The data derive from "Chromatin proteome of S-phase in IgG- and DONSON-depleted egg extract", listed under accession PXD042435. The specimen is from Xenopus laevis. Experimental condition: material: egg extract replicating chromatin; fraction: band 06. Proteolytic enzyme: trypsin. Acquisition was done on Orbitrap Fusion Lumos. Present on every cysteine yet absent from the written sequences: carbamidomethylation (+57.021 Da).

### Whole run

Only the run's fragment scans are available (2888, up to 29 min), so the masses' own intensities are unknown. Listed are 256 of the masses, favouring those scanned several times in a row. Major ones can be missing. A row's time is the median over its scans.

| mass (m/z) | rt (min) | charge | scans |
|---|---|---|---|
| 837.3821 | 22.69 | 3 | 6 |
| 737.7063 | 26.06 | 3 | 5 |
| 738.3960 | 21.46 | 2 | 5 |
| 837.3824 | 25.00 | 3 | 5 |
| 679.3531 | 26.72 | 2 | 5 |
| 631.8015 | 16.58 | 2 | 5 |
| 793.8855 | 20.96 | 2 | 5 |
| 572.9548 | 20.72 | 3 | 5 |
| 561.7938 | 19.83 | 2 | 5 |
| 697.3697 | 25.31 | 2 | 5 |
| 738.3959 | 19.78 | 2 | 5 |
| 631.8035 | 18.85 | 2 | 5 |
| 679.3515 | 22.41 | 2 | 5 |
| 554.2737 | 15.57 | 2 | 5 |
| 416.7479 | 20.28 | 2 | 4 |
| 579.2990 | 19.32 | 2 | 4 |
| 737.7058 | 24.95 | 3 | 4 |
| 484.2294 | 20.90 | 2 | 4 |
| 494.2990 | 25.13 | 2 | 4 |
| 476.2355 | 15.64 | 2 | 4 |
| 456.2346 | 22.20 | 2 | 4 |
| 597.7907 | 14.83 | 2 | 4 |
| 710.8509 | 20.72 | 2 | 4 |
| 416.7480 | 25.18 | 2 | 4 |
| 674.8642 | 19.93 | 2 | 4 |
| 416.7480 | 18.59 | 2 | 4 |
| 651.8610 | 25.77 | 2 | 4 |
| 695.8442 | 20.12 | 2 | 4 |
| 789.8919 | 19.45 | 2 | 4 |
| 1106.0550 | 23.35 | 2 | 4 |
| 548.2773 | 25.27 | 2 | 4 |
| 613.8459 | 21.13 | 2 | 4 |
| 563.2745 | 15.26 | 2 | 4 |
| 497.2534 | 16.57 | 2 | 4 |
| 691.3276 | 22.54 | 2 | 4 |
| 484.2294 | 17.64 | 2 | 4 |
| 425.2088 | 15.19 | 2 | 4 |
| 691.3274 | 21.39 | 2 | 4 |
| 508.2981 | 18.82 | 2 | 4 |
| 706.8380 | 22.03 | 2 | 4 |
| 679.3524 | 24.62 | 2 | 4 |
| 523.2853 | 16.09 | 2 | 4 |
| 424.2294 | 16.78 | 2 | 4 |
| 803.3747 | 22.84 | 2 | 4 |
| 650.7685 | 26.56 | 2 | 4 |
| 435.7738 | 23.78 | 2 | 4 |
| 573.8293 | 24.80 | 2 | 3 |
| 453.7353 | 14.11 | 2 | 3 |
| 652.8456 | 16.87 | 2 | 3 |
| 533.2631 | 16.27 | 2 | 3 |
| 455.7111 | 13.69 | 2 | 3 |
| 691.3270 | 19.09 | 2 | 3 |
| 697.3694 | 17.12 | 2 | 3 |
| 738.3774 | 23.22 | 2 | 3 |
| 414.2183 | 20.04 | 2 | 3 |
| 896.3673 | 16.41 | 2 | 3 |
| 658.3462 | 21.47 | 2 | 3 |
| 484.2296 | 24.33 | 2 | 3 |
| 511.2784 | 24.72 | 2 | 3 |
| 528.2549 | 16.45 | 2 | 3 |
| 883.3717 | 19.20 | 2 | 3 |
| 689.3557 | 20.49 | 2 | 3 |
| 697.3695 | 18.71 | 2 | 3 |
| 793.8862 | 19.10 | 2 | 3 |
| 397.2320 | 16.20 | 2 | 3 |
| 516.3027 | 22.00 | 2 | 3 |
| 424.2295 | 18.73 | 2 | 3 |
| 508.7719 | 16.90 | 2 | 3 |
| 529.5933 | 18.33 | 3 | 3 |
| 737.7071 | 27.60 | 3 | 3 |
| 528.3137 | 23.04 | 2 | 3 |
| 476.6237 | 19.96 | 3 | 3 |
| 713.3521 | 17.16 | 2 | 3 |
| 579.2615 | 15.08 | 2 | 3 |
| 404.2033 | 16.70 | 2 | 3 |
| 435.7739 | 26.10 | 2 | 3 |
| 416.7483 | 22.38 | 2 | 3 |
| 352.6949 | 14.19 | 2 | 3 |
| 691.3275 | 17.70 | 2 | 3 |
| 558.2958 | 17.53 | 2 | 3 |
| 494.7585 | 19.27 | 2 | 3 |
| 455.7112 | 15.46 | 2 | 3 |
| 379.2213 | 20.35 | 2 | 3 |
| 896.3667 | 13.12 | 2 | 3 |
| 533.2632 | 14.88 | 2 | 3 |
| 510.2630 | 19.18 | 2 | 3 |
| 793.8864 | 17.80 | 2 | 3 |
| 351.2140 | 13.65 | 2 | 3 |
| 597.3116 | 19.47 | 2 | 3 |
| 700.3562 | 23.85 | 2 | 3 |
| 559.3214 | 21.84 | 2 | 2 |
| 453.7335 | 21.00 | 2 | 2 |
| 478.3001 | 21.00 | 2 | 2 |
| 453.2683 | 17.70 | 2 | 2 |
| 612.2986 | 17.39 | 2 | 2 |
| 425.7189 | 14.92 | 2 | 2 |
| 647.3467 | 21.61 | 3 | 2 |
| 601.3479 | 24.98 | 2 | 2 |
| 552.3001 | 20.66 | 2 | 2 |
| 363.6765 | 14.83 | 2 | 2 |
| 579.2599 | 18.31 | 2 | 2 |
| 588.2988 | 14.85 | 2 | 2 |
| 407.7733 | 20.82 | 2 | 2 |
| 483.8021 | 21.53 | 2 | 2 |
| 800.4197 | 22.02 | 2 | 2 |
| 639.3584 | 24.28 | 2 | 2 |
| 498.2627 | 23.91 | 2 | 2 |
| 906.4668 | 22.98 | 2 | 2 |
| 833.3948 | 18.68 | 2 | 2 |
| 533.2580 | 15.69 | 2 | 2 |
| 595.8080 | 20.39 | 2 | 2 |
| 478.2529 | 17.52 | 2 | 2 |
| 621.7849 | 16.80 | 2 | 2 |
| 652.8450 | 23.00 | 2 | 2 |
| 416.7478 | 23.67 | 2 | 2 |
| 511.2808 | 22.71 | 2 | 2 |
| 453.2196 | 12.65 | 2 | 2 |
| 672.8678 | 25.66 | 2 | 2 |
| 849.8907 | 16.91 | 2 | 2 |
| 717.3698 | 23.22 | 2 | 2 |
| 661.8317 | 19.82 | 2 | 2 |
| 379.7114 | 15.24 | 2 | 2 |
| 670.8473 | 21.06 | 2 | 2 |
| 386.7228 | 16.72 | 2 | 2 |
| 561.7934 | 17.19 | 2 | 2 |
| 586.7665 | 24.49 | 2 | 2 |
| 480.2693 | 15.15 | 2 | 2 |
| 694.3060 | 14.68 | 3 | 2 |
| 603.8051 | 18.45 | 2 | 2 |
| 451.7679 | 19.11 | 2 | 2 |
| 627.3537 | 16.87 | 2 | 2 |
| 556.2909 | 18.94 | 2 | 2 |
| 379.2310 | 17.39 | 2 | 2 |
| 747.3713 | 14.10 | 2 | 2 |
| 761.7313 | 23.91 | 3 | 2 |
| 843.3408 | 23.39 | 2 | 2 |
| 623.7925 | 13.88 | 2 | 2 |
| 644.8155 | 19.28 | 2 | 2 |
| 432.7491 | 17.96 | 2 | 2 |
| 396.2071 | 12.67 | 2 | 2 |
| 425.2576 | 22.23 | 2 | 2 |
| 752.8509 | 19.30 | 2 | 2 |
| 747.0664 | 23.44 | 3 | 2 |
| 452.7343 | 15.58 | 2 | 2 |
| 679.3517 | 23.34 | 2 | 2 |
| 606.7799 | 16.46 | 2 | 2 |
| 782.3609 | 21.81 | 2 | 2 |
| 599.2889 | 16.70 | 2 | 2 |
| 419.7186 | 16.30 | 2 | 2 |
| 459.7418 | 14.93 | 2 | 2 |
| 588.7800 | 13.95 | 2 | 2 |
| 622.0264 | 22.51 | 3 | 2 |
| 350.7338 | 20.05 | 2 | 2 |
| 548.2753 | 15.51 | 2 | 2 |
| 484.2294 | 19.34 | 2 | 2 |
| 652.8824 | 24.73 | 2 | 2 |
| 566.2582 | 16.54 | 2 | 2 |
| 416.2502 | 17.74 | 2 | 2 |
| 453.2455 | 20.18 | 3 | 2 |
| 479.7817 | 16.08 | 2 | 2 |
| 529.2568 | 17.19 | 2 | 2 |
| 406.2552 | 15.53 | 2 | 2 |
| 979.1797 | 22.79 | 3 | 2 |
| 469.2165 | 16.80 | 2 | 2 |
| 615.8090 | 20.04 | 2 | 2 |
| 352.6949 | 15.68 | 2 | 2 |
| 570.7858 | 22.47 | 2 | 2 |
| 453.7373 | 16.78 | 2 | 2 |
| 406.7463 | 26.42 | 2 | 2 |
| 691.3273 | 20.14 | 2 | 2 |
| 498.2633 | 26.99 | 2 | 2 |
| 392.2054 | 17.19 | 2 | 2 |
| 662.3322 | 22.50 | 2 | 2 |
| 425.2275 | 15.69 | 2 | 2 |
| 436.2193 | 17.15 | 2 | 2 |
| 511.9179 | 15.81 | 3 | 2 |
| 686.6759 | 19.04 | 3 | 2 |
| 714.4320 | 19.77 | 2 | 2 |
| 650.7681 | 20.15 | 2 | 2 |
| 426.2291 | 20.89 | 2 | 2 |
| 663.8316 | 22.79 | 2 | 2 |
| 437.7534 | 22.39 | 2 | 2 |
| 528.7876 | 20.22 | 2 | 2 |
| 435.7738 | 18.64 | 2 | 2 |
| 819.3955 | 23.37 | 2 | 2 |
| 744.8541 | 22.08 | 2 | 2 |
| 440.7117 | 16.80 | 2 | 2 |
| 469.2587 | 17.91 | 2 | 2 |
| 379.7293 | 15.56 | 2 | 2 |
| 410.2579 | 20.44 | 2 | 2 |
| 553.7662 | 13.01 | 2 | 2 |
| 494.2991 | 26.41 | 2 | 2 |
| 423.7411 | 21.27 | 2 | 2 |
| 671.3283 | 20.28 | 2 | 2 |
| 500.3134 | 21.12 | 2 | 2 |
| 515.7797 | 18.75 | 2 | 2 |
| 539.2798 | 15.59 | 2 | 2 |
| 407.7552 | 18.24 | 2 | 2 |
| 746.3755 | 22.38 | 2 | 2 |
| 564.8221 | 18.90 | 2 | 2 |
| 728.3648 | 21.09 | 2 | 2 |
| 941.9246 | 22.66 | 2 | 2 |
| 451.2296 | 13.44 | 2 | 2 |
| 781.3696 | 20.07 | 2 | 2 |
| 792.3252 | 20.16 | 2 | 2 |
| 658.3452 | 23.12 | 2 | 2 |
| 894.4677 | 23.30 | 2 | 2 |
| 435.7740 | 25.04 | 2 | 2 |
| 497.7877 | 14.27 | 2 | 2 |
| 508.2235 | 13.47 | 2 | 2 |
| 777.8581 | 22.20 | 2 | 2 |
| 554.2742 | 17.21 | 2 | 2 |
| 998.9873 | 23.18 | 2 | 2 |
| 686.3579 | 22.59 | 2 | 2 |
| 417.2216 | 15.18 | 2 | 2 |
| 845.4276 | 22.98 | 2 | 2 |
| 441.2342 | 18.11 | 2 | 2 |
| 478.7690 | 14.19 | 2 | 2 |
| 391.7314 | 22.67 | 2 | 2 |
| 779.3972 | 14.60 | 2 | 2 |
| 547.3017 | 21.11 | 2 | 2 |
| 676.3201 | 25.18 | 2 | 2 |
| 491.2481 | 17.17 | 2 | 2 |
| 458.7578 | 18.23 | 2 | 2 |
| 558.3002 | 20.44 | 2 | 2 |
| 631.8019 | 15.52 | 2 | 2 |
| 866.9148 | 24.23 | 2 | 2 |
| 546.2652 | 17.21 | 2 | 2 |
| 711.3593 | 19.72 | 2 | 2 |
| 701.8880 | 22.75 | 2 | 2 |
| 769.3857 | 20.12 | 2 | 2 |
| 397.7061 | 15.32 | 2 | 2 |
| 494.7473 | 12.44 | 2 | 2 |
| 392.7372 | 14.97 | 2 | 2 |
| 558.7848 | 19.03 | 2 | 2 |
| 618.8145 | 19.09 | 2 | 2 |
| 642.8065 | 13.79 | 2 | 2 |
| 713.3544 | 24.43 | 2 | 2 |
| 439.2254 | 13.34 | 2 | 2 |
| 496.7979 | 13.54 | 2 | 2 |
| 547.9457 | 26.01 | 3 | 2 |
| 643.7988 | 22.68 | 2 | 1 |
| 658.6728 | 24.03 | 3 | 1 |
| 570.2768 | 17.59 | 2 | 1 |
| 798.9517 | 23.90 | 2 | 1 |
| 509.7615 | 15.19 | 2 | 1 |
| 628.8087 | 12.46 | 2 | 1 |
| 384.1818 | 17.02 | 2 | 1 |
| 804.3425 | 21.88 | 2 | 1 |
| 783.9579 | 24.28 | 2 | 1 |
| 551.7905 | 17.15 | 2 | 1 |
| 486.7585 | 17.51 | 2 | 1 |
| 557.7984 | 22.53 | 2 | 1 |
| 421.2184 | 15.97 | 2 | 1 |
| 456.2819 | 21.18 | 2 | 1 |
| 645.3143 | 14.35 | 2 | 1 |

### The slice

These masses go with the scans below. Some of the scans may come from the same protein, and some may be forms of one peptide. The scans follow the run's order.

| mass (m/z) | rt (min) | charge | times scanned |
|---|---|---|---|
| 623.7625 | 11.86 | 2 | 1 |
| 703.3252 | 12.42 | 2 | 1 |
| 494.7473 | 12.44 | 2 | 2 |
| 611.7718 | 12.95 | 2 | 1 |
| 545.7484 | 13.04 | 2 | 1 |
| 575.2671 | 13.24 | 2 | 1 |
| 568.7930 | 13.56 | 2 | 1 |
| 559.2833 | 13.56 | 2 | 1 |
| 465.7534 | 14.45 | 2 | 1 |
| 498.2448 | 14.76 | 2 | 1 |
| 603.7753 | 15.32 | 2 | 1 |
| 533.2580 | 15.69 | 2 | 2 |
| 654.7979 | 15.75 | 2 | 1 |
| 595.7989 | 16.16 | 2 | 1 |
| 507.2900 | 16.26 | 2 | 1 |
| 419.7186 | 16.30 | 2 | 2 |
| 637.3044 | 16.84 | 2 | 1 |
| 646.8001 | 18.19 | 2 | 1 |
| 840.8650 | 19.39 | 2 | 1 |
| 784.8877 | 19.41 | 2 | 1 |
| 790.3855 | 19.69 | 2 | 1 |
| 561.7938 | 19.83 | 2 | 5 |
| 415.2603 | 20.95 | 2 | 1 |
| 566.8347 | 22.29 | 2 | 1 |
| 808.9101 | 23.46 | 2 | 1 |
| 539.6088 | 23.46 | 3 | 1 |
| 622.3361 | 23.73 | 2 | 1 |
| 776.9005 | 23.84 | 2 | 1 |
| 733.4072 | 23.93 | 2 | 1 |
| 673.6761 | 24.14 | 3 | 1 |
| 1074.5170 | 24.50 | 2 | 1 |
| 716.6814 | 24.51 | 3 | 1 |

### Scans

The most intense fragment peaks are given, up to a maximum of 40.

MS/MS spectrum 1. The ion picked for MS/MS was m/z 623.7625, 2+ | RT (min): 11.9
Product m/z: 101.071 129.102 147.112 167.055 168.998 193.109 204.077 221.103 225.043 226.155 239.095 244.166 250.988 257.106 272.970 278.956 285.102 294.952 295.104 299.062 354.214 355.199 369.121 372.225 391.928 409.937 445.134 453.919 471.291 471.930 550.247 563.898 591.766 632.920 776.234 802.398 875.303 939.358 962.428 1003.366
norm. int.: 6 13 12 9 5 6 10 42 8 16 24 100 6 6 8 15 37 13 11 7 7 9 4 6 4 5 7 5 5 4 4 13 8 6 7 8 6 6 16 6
Fragment ions: 147.112 y1; 244.166 y2; 372.225 y3; 471.291 y4; 802.398 y7; 962.428 y8; 550.247 y9++; 285.102 b2; 445.134 b3; 776.234 b6; 875.303 b7; 1003.366 b8; 129.102 y1-H2O; 226.155 y2-H2O; 354.214 y3-H2O; 355.199 y3-NH3; 221.103 b2-CH4SO; 939.358 b8-CH4SO; 257.106 a2; 591.766 precursor-CH4SO++; 101.071 immonium Q
Suggested sequence: M(ox)HCSDEVQPK
How sure: 99%

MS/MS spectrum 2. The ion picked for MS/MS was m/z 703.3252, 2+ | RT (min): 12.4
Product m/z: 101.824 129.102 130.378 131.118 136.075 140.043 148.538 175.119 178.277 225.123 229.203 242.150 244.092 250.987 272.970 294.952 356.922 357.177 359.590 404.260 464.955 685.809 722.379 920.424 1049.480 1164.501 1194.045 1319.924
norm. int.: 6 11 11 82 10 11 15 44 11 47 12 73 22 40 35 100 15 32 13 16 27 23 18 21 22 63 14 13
Fragment ions: 175.119 y1; 404.260 y3; 920.424 y7; 1049.480 y8; 1164.501 y9; 242.150 b2; 357.177 b3; 225.123 b2-NH3
Suggested sequence: LQDEEEEETKR
How sure: 99%

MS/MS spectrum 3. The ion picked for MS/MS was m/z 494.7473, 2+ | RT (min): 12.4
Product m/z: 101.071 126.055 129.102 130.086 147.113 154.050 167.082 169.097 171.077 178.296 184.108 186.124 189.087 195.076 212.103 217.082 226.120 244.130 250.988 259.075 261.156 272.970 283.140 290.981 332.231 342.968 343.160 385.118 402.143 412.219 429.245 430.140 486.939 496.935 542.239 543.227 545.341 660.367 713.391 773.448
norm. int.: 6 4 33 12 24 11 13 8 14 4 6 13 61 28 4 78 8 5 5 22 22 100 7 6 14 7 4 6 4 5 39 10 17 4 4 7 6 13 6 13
Fragment ions: 147.113 y1; 261.156 y2; 429.245 y4; 713.391 y7; 129.102 y1-H2O; 130.086 y1-NH3; 244.130 y2-NH3; 412.219 y4-NH3; 212.103 b2-CH4SO; 259.075 b2-NH3; 430.140 b4-NH3; 542.239 b5-H2O; 543.227 b5-NH3; 101.071 a1; 283.140 internal-PAN
Suggested sequence: QM(ox)GNIPANK
How sure: 99%

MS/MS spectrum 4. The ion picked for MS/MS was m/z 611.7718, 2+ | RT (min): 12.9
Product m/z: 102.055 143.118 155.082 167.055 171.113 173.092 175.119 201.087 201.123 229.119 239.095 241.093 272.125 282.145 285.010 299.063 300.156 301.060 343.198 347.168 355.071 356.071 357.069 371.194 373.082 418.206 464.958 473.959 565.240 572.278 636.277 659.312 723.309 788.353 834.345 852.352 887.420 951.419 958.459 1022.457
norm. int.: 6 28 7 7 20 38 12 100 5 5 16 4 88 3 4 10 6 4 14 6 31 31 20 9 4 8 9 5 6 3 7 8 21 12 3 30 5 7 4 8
Fragment ions: 175.119 y1; 347.168 y3; 418.206 y4; 565.240 y5; 636.277 y6; 723.309 y7; 852.352 y8; 951.419 y9; 1022.457 y10; 201.087 b2; 272.125 b3; 371.194 b4; 572.278 y6-CH4SO; 659.312 y7-CH4SO; 788.353 y8-CH4SO; 834.345 y8-H2O; 887.420 y9-CH4SO; 958.459 y10-CH4SO; 173.092 a2; 343.198 a4; 143.118 internal-AV-CO; 171.113 internal-AV; 201.123 internal-VE-CO; 229.119 internal-VE; 282.145 internal-EAV-H2O; 300.156 internal-EAV; 102.055 immonium E
Suggested sequence: AEAVESAM(ox)AGDR
How sure: 99%

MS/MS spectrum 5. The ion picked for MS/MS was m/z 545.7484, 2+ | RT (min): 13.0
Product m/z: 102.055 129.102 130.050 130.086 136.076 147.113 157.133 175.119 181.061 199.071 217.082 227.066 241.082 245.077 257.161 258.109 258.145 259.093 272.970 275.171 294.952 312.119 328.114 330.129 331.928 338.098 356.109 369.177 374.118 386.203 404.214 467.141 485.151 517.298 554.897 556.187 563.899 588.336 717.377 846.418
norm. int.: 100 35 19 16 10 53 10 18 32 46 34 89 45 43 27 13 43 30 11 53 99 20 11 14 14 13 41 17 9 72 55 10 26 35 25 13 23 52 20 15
Fragment ions: 147.113 y1; 275.171 y2; 404.214 y3; 517.298 y4; 588.336 y5; 717.377 y6; 846.418 y7; 245.077 b2; 374.118 b3; 129.102 y1-H2O; 130.086 y1-NH3; 257.161 y2-H2O; 258.145 y2-NH3; 386.203 y3-H2O; 227.066 b2-H2O; 356.109 b3-H2O; 485.151 b4-H2O; 556.187 b5-H2O; 102.055 a1; 217.082 a2; 241.082 internal-EE-H2O; 258.109 internal-EQ; 259.093 internal-EE; 312.119 internal-EEA-H2O; 330.129 internal-EEA
Suggested sequence: EDEEAIEQK
How sure: 99%

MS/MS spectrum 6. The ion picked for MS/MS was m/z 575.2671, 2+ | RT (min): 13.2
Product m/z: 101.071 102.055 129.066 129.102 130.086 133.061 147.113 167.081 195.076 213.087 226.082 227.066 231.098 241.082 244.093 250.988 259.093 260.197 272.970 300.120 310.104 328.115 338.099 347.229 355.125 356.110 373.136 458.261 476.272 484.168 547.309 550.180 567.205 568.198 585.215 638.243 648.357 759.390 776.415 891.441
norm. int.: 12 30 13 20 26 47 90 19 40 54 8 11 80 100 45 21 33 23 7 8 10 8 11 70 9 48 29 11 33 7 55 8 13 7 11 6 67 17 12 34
Fragment ions: 147.113 y1; 260.197 y2; 347.229 y3; 476.272 y4; 547.309 y5; 648.357 y6; 776.415 y7; 891.441 y8; 259.093 b2; 129.102 y1-H2O; 130.086 y1-NH3; 458.261 y4-H2O; 759.390 y7-NH3; 241.082 b2-H2O; 356.110 b3-H2O; 484.168 b4-H2O; 585.215 b5-H2O; 102.055 a1; 231.098 a2; 244.093 internal-DQ; 355.125 internal-EDQ-H2O; 373.136 internal-EDQ; 101.071 immonium Q
Suggested sequence: EEDQTAESIK
How sure: 99%

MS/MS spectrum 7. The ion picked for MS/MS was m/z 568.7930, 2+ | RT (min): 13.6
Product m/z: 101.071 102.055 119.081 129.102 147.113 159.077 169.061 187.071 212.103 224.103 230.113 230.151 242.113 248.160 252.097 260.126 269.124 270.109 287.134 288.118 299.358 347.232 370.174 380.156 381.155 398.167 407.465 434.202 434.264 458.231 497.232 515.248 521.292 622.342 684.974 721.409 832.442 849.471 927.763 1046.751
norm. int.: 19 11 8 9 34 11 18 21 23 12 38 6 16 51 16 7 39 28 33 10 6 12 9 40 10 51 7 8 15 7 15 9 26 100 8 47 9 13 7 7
Fragment ions: 147.113 y1; 248.160 y2; 347.232 y3; 434.264 y4; 521.292 y5; 622.342 y6; 721.409 y7; 849.471 y8; 187.071 b2; 288.118 b3; 515.248 b5; 129.102 y1-H2O; 230.151 y2-H2O; 832.442 y8-NH3; 169.061 b2-H2O; 270.109 b3-H2O; 398.167 b4-H2O; 497.232 b5-H2O; 102.055 a1; 159.077 a2; 260.126 a3; 212.103 internal-TQ-H2O; 230.113 internal-TQ; 269.124 internal-GTQ-H2O; 287.134 internal-GTQ; 101.071 immonium Q
Suggested sequence: EGTQVTSSVTK
How sure: 99%

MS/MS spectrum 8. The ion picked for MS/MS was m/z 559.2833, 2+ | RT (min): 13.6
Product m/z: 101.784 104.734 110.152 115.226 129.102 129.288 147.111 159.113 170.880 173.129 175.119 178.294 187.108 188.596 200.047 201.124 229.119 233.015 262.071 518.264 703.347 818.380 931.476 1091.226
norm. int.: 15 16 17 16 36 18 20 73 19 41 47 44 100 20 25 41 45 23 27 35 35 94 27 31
Fragment ions: 175.119 y1; 518.264 y4; 703.347 y6; 818.380 y7; 931.476 y8; 187.108 b2; 159.113 a2; 173.129 internal-SL-CO; 201.124 internal-SL; 229.119 internal-LD
Suggested sequence: VSLDGQSQQR
How sure: 99%

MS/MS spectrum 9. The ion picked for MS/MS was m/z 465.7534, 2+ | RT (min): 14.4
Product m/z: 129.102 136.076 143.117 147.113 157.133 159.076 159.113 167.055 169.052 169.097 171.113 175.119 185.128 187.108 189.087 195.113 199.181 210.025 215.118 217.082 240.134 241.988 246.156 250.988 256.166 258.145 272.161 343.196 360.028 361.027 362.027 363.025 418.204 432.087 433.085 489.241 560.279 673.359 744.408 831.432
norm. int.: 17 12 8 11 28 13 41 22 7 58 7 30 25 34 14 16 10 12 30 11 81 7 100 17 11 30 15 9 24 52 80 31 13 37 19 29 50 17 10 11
Fragment ions: 175.119 y1; 246.156 y2; 418.204 y4; 489.241 y5; 560.279 y6; 673.359 y7; 831.432 y9; 187.108 b2; 258.145 b3; 169.097 b2-H2O; 240.134 b3-H2O; 159.113 a2; 157.133 internal-AL-CO; 159.076 internal-SA; 185.128 internal-AL; 256.166 internal-ALA; 272.161 internal-SAL; 343.196 internal-SALA
Suggested sequence: VSALAAGDAR
How sure: 99%

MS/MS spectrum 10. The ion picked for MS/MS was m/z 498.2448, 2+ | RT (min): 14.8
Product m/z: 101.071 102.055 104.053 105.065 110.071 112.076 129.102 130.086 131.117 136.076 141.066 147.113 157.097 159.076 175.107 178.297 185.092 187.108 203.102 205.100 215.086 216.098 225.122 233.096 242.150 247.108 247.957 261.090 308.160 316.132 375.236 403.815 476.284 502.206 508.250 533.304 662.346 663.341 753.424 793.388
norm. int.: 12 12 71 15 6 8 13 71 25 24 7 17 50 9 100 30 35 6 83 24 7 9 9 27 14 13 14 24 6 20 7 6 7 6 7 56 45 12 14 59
Fragment ions: 375.236 y3; 476.284 y4; 533.304 y5; 662.346 y6; 793.388 y7; 203.102 b2; 185.092 b2-H2O; 316.132 b3-H2O; 175.107 a2; 141.066 internal-GT-H2O; 159.076 internal-GT; 205.100 internal-TM-CO; 215.086 internal-TM-H2O; 233.096 internal-TM; 261.090 internal-ME; 102.055 immonium E; 104.053 immonium M
Suggested sequence: TTMEGTSLR
How sure: 99%

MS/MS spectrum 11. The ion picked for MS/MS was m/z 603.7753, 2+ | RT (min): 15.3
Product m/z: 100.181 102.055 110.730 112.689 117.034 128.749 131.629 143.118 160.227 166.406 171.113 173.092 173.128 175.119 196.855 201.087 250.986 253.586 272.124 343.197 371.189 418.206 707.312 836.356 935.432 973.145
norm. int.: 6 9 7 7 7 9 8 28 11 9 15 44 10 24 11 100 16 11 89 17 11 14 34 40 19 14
Against scan 4, this peptide measures about 15.99 Da lighter. Shared peaks include that scan's b2, b3, b4, y1 and y4. Moved by the same mass: that scan's y7 to 707.312, y8 to 836.356, y9 to 935.432.
Fragment ions: 175.119 y1; 418.206 y4; 707.312 y7; 836.356 y8; 935.432 y9; 201.087 b2; 272.124 b3; 371.189 b4; 173.092 a2; 343.197 a4; 143.118 internal-AV-CO; 171.113 internal-AV; 102.055 immonium E
Suggested sequence: AEAVESAMAGDR
How sure: 99%

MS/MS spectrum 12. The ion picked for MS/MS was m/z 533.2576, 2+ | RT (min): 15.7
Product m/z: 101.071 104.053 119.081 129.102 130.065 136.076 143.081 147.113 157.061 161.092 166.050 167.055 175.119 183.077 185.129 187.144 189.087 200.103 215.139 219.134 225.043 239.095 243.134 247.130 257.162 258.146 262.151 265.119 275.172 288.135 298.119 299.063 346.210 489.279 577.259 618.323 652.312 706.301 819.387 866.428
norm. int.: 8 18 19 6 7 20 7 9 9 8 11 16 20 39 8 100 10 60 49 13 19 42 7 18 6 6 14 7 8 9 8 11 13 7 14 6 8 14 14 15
Fragment ions: nothing assigned
Suggested sequence: unknown

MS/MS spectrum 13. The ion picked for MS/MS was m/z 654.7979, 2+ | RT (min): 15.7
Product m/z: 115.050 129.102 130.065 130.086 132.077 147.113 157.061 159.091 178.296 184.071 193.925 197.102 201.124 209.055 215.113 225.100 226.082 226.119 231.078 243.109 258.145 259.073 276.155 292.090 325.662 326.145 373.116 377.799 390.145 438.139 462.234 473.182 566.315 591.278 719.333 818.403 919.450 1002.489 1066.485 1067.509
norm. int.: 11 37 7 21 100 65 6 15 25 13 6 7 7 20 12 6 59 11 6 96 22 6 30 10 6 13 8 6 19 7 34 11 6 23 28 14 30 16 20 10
Fragment ions: 147.113 y1; 276.155 y2; 462.234 y3; 591.278 y4; 719.333 y5; 818.403 y6; 919.450 y7; 1066.485 y8; 243.109 b2; 390.145 b3; 129.102 y1-H2O; 130.086 y1-NH3; 258.145 y2-H2O; 1002.489 y8-CH4SO; 225.100 b2-H2O; 226.082 b2-NH3; 326.145 b3-CH4SO; 373.116 b3-NH3; 473.182 b4-H2O; 215.113 a2; 201.124 internal-TV; 159.091 immonium W
Suggested sequence: NQM(ox)TVQEWEK
How sure: 99%

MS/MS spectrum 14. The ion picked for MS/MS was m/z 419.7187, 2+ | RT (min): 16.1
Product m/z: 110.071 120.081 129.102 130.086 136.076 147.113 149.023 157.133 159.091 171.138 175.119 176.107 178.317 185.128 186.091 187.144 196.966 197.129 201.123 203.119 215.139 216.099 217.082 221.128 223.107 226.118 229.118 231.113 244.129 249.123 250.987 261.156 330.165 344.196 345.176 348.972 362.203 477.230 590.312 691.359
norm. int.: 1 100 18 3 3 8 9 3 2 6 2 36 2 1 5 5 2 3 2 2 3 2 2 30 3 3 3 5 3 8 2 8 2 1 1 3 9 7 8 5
Fragment ions: 147.113 y1; 261.156 y2; 590.312 y5; 691.359 y6; 249.123 b2; 362.203 b3; 477.230 b4; 129.102 y1-H2O; 130.086 y1-NH3; 244.129 y2-NH3; 345.176 y3-NH3; 231.113 b2-H2O; 344.196 b3-H2O; 221.128 a2; 187.144 internal-TL-CO; 197.129 internal-TL-H2O; 201.123 internal-LD-CO; 215.139 internal-TL; 216.099 internal-TN; 217.082 internal-DT; 229.118 internal-LD; 330.165 internal-TLD; 120.081 immonium F
Suggested sequence: FTLDTNK
How sure: 99%

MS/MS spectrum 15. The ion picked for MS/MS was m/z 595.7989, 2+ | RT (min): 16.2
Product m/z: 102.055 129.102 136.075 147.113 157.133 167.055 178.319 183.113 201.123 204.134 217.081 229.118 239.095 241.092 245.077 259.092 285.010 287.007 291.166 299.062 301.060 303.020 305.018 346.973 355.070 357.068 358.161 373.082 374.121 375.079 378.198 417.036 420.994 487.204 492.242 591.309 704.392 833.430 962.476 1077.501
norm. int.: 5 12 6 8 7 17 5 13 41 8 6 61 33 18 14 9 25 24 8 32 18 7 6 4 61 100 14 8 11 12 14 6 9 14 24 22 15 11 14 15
Fragment ions: 147.113 y1; 204.134 y2; 291.166 y3; 378.198 y4; 492.242 y5; 591.309 y6; 704.392 y7; 833.430 y8; 962.476 y9; 1077.501 y10; 229.118 b2; 358.161 b3; 487.204 b4; 129.102 y1-H2O; 201.123 a2; 374.121 internal-DEE; 102.055 immonium E
Suggested sequence: IDEELVNSSGK
How sure: 99%

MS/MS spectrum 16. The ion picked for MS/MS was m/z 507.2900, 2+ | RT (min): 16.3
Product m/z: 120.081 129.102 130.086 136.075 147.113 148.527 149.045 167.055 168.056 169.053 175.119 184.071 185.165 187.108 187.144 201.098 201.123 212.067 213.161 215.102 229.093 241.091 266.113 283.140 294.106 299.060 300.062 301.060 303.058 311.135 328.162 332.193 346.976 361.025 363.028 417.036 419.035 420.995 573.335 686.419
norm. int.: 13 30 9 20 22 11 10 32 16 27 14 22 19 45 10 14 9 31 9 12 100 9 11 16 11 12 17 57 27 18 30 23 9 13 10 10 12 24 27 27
Fragment ions: 147.113 y1; 332.193 y3; 573.335 y5; 686.419 y6; 229.093 b2; 328.162 b3; 129.102 y1-H2O; 130.086 y1-NH3; 201.123 y2-NH3; 212.067 b2-NH3; 311.135 b3-NH3; 201.098 a2
Suggested sequence: NNVLLQNAK
How sure: 99%

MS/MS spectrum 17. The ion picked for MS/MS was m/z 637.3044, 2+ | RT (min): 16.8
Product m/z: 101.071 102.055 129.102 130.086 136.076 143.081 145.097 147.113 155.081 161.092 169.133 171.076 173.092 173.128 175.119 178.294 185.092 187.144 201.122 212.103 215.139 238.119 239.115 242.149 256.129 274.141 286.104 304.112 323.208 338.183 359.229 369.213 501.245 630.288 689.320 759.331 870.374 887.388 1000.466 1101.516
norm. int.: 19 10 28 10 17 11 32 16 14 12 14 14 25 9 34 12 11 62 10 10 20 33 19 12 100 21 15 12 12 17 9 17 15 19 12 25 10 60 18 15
Fragment ions: 175.119 y1; 338.183 y2; 501.245 y3; 630.288 y4; 759.331 y5; 887.388 y6; 1000.466 y7; 1101.516 y8; 173.092 b2; 274.141 b3; 155.081 b2-H2O; 256.129 b3-H2O; 369.213 b4-H2O; 145.097 a2; 187.144 internal-TI-CO; 215.139 internal-TI; 242.149 internal-IQ; 101.071 immonium Q; 102.055 immonium E; 136.076 immonium Y
Suggested sequence: ATTIQEEYYR
How sure: 99%

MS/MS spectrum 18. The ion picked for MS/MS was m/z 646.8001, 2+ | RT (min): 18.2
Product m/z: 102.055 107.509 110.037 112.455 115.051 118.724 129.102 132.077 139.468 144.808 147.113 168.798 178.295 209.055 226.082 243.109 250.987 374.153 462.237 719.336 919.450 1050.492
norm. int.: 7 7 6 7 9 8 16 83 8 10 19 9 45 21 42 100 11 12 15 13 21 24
Relative to scan 13, the neutral mass is about 16.00 Da lighter. The peaks in common include scan 13's b2, y1, y3, y5 and y7. Shifted by that mass: scan 13's b3 to 374.153, y8 to 1050.492.
Fragment ions: 147.113 y1; 462.237 y3; 719.336 y5; 919.450 y7; 1050.492 y8; 243.109 b2; 374.153 b3; 129.102 y1-H2O; 226.082 b2-NH3; 102.055 immonium E
Suggested sequence: NQMTVQEWEK
How sure: 99%

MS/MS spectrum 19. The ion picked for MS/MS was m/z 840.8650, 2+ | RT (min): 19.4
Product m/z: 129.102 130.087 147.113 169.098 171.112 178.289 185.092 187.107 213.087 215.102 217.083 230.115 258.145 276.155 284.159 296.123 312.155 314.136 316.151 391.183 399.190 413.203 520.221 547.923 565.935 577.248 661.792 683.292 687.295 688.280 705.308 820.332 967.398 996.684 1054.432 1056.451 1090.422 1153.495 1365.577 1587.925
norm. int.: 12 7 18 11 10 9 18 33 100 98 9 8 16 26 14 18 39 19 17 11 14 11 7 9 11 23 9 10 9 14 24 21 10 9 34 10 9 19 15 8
Fragment ions: 147.113 y1; 276.155 y2; 391.183 y3; 520.221 y4; 577.248 y5; 705.308 y6; 820.332 y7; 967.398 y8; 1054.432 y9; 1153.495 y10; 1365.577 y12; 683.292 y12++; 215.102 b2; 316.151 b3; 413.203 b4; 129.102 y1-H2O; 130.087 y1-NH3; 258.145 y2-H2O; 687.295 y6-H2O; 688.280 y6-NH3; 187.107 a2; 185.092 internal-PD-CO; 213.087 internal-PD; 217.083 internal-DT; 296.123 internal-DTP-H2O; 312.155 internal-PDV; 314.136 internal-DTP; 399.190 internal-PDVS
Suggested sequence: VDTPDVSFDQGEDEK
How sure: 99%

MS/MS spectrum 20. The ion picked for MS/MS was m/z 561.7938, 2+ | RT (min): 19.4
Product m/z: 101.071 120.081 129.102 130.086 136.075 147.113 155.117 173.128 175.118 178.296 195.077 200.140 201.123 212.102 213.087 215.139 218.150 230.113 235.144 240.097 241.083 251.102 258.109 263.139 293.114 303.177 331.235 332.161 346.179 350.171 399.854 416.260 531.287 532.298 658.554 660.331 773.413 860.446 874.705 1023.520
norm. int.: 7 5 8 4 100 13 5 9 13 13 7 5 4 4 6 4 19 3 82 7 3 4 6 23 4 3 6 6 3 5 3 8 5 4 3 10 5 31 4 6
Fragment ions: 175.118 y1; 303.177 y2; 416.260 y3; 531.287 y4; 660.331 y5; 773.413 y6; 860.446 y7; 263.139 b2; 350.171 b3; 332.161 b3-H2O; 235.144 a2; 173.128 internal-SI-CO; 201.123 internal-SI; 251.102 internal-YS; 101.071 immonium Q; 136.075 immonium Y
Suggested sequence: VYSIEDIQR
How sure: 99%

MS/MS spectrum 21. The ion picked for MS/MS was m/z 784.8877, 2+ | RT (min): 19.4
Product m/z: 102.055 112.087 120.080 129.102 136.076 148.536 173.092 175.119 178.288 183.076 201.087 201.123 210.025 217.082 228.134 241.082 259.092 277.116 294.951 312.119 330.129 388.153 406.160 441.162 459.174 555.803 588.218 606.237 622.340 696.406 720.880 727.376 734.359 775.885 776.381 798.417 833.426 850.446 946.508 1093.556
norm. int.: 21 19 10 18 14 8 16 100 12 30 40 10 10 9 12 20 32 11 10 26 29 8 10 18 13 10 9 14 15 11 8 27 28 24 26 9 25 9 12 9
Fragment ions: 175.119 y1; 622.340 y4; 850.446 y6; 555.803 y8++; 201.087 b2; 330.129 b3; 459.174 b4; 606.237 b5; 734.359 y5-NH3; 833.426 y6-NH3; 946.508 y7-NH3; 183.076 b2-H2O; 312.119 b3-H2O; 441.162 b4-H2O; 102.055 a1; 173.092 a2; 775.885 precursor-H2O++; 776.381 precursor-NH3++; 241.082 internal-EE-H2O; 259.092 internal-EE; 277.116 internal-EF; 406.160 internal-EEF; 112.087 immonium R-NH3; 120.080 immonium F; 136.076 immonium Y
Suggested sequence: EAEEFIVEQYRR
How sure: 99%

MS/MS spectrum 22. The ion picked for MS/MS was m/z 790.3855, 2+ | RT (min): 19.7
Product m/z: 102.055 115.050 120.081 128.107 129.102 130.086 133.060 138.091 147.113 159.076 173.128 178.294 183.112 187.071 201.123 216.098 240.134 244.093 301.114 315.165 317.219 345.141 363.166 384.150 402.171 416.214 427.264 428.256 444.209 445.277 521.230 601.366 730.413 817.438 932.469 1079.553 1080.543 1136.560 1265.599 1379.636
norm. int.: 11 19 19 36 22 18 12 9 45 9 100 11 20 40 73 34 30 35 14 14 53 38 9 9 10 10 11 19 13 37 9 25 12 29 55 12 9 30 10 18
Fragment ions: 147.113 y1; 317.219 y3; 445.277 y4; 601.366 y6; 730.413 y7; 817.438 y8; 932.469 y9; 1136.560 y11; 1265.599 y12; 1379.636 y14; 201.123 b2; 315.165 b4; 444.209 b5; 129.102 y1-H2O; 130.086 y1-NH3; 427.264 y4-H2O; 183.112 b2-H2O; 240.134 b3-H2O; 173.128 a2; 416.214 a5; 115.050 internal-GG; 159.076 internal-TG; 187.071 internal-GE; 216.098 internal-TGG; 244.093 internal-GGE; 301.114 internal-GGEG; 345.141 internal-TGGE; 102.055 immonium E; 120.081 immonium F
Suggested sequence: VTGGEGFN(deam)SEGVQGLK
How sure: 99%

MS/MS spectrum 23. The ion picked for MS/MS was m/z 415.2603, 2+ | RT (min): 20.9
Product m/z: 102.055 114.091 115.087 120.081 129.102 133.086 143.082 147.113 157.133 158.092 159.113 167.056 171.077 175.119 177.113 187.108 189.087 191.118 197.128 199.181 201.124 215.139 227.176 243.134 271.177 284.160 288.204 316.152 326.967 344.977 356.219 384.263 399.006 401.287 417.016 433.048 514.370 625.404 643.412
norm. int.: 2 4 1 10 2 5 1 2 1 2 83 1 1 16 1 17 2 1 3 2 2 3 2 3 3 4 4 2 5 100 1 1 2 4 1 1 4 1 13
Fragment ions: 175.119 y1; 288.204 y2; 401.287 y3; 514.370 y4; 643.412 y5; 187.108 b2; 316.152 b3; 158.092 y1-NH3; 271.177 y2-NH3; 384.263 y3-NH3; 625.404 y5-H2O; 159.113 a2; 199.181 internal-II-CO; 215.139 internal-EI-CO; 227.176 internal-II; 243.134 internal-EI; 356.219 internal-EII; 102.055 immonium E
Suggested sequence: SVEIILR
How sure: 99%

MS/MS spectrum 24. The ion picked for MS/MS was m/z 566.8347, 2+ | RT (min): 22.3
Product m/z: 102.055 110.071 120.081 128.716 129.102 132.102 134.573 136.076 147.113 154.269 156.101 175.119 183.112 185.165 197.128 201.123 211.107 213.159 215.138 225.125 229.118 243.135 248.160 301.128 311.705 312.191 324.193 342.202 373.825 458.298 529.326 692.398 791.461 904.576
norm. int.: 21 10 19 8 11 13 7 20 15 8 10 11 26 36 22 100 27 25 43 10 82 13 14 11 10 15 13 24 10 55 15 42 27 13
Fragment ions: 147.113 y1; 248.160 y2; 458.298 y4; 692.398 y6; 791.461 y7; 229.118 b2; 342.202 b3; 129.102 y1-H2O; 211.107 b2-H2O; 324.193 b3-H2O; 102.055 a1; 201.123 a2; 185.165 internal-VI-CO; 197.128 internal-LT-H2O; 213.159 internal-VI; 215.138 internal-LT; 312.191 internal-PLT; 136.076 immonium Y
Suggested sequence: EVIVYAPLTK
How sure: 99%

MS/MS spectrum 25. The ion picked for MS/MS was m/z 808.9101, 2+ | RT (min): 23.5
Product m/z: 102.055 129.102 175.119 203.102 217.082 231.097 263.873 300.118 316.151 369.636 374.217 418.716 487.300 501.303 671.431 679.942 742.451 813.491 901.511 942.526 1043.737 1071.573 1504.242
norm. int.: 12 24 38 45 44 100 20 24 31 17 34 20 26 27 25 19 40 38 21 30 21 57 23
Fragment ions: 175.119 y1; 374.217 y3; 487.300 y4; 671.431 y6; 742.451 y7; 813.491 y8; 942.526 y9; 1071.573 y10; 231.097 b2; 300.118 b3-H2O; 203.102 a2; 217.082 internal-ES; 316.151 internal-SEV; 102.055 immonium E
Suggested sequence: TESEVEEAAAIIAQR
How sure: 99%

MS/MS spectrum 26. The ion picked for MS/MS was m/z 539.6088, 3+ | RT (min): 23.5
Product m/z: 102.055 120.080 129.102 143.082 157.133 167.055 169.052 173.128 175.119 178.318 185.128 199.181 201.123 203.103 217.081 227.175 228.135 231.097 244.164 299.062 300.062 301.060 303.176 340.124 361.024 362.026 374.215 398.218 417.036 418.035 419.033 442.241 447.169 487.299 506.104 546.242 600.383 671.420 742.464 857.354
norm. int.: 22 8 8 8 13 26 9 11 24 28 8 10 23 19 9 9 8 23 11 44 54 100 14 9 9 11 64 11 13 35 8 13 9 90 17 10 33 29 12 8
Same neutral mass as scan 25, at another charge and at about the same time. The peaks in common include that scan's b2, y1, y3, y4, y6 and y7.
Fragment ions: 175.119 y1; 303.176 y2; 374.215 y3; 487.299 y4; 600.383 y5; 671.420 y6; 742.464 y7; 231.097 b2; 447.169 b4; 546.242 b5; 857.354 b8-H2O; 203.103 a2; 102.055 immonium E
Suggested sequence: TESEVEEAAAIIAQR
How sure: 99%

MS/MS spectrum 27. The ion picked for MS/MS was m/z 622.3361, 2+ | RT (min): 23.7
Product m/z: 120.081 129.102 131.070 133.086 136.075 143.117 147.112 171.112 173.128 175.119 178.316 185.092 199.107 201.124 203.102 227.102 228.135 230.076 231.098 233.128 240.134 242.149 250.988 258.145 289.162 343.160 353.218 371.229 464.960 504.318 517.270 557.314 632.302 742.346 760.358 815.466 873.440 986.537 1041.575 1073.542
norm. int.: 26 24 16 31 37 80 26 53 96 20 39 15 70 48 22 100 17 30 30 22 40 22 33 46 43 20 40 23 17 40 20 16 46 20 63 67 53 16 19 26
Fragment ions: 175.119 y1; 289.162 y2; 517.270 y4; 632.302 y5; 760.358 y6; 873.440 y7; 171.112 b2; 258.145 b3; 371.229 b4; 742.346 y6-H2O; 240.134 b3-H2O; 353.218 b4-H2O; 143.117 a2; 343.160 internal-LDN
Suggested sequence: GISLLQDLDNR
How sure: 99%

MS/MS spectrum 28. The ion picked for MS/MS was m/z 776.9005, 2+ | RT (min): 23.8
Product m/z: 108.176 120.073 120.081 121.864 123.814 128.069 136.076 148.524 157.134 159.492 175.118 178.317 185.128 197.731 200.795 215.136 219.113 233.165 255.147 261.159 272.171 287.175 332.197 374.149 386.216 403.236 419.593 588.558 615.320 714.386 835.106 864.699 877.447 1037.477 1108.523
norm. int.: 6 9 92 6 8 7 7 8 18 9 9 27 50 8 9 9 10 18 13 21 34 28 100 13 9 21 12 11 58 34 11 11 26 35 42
Fragment ions: 175.118 y1; 272.171 y2; 386.216 y3; 615.320 y6; 714.386 y7; 877.447 y8; 1037.477 y9; 1108.523 y10; 185.128 b2; 332.197 b3; 255.147 y2-NH3; 157.134 a2; 219.113 internal-AF; 233.165 internal-FL-CO; 261.159 internal-FL; 403.236 internal-AFLA; 120.081 immonium F; 136.076 immonium Y
Suggested sequence: LAFLACYVGATNPR
How sure: 99%

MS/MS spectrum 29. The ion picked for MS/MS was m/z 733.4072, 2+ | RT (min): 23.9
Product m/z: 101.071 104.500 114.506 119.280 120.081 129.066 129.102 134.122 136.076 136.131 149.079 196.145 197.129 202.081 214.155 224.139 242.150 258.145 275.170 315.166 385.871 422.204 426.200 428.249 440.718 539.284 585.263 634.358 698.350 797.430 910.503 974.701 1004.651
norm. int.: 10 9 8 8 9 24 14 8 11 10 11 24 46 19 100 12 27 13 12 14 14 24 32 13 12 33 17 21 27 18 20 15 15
Fragment ions: 275.170 y2; 422.204 y3; 585.263 y4; 698.350 y5; 910.503 y7; 242.150 b2; 129.102 y1-H2O; 258.145 y2-NH3; 224.139 b2-H2O; 426.200 b4-NH3; 539.284 b5-NH3; 101.071 a1; 214.155 a2; 202.081 internal-SN; 315.166 internal-ISN; 428.249 internal-ISNL; 136.076 immonium Y
Suggested sequence: QISNLLVLYM(ox)QK
How sure: 99%

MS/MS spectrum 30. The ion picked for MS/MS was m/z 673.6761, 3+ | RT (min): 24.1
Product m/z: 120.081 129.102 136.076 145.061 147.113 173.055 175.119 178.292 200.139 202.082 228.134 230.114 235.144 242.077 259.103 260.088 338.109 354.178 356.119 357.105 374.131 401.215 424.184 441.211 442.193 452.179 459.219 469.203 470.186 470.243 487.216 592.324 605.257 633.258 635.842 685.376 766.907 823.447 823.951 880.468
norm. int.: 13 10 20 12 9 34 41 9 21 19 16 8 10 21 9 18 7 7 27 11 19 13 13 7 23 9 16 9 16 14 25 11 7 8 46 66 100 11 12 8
Fragment ions: 175.119 y1; 401.215 y3; 592.324 y10++; 635.842 y11++; 685.376 y12++; 766.907 y13++; 823.447 y14++; 880.468 y15++; 173.055 b2; 260.088 b3; 374.131 b4; 487.216 b5; 242.077 b3-H2O; 356.119 b4-H2O; 357.105 b4-NH3; 469.203 b5-H2O; 470.186 b5-NH3; 633.258 b6-NH3; 145.061 a2; 459.219 a5; 200.139 internal-NL-CO; 202.082 internal-SN; 228.134 internal-NL; 230.114 internal-SAA; 259.103 internal-GSN; 136.076 immonium Y; 823.951 y14++ isotope
Suggested sequence: DGSNLYVSAAEELIRPER
How sure: 99%

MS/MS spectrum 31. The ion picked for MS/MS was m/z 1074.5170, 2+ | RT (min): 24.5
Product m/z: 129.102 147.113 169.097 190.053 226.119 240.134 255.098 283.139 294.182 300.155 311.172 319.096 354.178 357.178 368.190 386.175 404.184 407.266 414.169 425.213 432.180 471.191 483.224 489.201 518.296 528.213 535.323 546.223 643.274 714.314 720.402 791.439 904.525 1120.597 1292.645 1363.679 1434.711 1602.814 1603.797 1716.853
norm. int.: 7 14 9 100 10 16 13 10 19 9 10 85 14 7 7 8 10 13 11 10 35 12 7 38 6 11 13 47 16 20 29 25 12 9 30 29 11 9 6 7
Fragment ions: 147.113 y1; 294.182 y2; 407.266 y3; 535.323 y4; 720.402 y6; 791.439 y7; 904.525 y8; 1120.597 y10; 1292.645 y12; 1363.679 y13; 1434.711 y14; 1602.814 y16; 1716.853 y18; 190.053 b1; 319.096 b2; 432.180 b3; 489.201 b4; 546.223 b5; 643.274 b6; 714.314 b7; 129.102 y1-H2O; 518.296 y4-NH3; 255.098 b2-CH4SO; 414.169 b3-H2O; 471.191 b4-H2O; 528.213 b5-H2O; 404.184 a3; 169.097 internal-PA; 226.119 internal-GPA; 240.134 internal-PAA; 283.139 internal-GGPA; 300.155 internal-ELG; 311.172 internal-PAAA; 357.178 internal-ELGG; 368.190 internal-PAAAG
Suggested sequence: (ac)-M(ox)ELGGPAAAGDTDIAGQQLFK
How sure: 99%

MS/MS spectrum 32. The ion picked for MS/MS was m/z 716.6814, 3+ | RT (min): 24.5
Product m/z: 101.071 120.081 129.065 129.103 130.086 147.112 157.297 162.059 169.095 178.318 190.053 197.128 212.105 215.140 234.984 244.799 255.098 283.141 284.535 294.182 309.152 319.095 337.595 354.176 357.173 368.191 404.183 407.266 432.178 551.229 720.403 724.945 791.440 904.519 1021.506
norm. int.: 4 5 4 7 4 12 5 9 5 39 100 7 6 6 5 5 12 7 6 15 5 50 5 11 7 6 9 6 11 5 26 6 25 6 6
Same neutral mass as scan 31, at another charge and at about the same time. The peaks in common include that scan's b2, b3, y1, y2, y3, y6, y7 and y8.
Fragment ions: 147.112 y1; 294.182 y2; 407.266 y3; 720.403 y6; 791.440 y7; 904.519 y8; 190.053 b1; 319.095 b2; 432.178 b3; 129.103 y1-H2O; 130.086 y1-NH3; 255.098 b2-CH4SO; 162.059 a1; 404.183 a3; 129.065 internal-AG; 169.095 internal-PA; 212.105 internal-GGP; 283.141 internal-GGPA; 357.173 internal-ELGG; 368.191 internal-PAAAG; 101.071 immonium Q; 120.081 immonium F
Suggested sequence: (ac)-M(ox)ELGGPAAAGDTDIAGQQLFK
How sure: 90%

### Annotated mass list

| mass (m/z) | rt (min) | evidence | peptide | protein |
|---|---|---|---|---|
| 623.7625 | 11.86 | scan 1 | M(ox)HCSDEVQPK | mmcm6 (or a close relative) |
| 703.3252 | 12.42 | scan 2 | LQDEEEEETKR | dbn1.L |
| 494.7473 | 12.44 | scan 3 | QM(ox)GNIPANK | mmcm6 |
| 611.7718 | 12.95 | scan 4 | AEAVESAM(ox)AGDR | mmcm6 |
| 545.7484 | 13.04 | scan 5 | EDEEAIEQK | dbn1.L |
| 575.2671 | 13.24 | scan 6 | EEDQTAESIK | mmcm6 |
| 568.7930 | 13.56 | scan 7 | EGTQVTSSVTK | dbn1.L |
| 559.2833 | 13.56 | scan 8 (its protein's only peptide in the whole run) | VSLDGQSQQR | Uncharacterized protein (A0A974GZ83) (rests on one peptide) |
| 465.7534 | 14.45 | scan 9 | VSALAAGDAR | mmcm6 |
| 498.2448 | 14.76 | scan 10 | TTMEGTSLR | mmcm6 |
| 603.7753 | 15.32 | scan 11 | AEAVESAMAGDR | mmcm6 |
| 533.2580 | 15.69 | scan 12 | not assigned | - |
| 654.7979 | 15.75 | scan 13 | NQM(ox)TVQEWEK | mmcm6 |
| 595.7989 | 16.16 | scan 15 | IDEELVNSSGK | Proliferation-associated SNF2-like protein (A0A974HBG5) |
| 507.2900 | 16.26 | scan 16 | NNVLLQNAK | Proliferation-associated SNF2-like protein (A0A974HBG5) |
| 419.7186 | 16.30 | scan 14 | FTLDTNK | mmcm6 |
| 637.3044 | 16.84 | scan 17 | ATTIQEEYYR | mmcm6 |
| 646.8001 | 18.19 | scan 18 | NQMTVQEWEK | mmcm6 |
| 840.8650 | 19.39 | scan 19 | VDTPDVSFDQGEDEK | mmcm6 |
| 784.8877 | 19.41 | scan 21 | EAEEFIVEQYRR | mmcm6 |
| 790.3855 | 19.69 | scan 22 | VTGGEGFN(deam)SEGVQGLK | mmcm6 |
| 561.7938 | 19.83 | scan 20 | VYSIEDIQR | mmcm6 |
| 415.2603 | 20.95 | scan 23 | SVEIILR | mmcm6 |
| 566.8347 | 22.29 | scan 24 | EVIVYAPLTK | Proliferation-associated SNF2-like protein (A0A974HBG5) |
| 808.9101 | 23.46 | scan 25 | TESEVEEAAAIIAQR | dbn1.L |
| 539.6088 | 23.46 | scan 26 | TESEVEEAAAIIAQR | dbn1.L |
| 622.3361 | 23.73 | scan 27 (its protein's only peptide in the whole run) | GISLLQDLDNR | wrn (rests on one peptide) |
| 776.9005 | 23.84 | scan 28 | LAFLACYVGATNPR | mmcm6 |
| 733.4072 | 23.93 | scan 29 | QISNLLVLYM(ox)QK | mmcm6 |
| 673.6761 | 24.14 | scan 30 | DGSNLYVSAAEELIRPER | mmcm6 |
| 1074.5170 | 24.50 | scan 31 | (ac)-M(ox)ELGGPAAAGDTDIAGQQLFK | mmcm6 |
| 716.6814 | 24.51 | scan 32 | (ac)-M(ox)ELGGPAAAGDTDIAGQQLFK | mmcm6 |

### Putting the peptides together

- Scans 1, 3, 4, 6, 9, 10, 11, 13, 14, 17, 18, 19, 20, 21, 22, 23, 28, 29, 30, 31 and 32: 18 peptides of Maternal DNA replication licensing factor mcm6 (mmcm6, Q5FWY4). These scans cover residues 1-21, 43-60, 78-87, 102-110, 193-199, 225-243, 256-265, 272-287, 298-311, 319-338, 381-389, 568-576, 591-602, 636-645, 661-675 and 719-730 of its 821 residues. 1 of the peptides could also come from a close relative.
- Scans 2, 5, 7, 25 and 26: 4 peptides of Drebrin (dbn1.L, A0A974DAZ4). These scans cover residues 283-293, 313-321, 323-337 and 590-600 of its 665 residues.
- Scans 15, 16 and 24: 3 peptides of Proliferation-associated SNF2-like protein (XELAEV_18034801mg, A0A974HBG5). These scans cover residues 463-472, 593-603 and 815-823 of its 838 residues.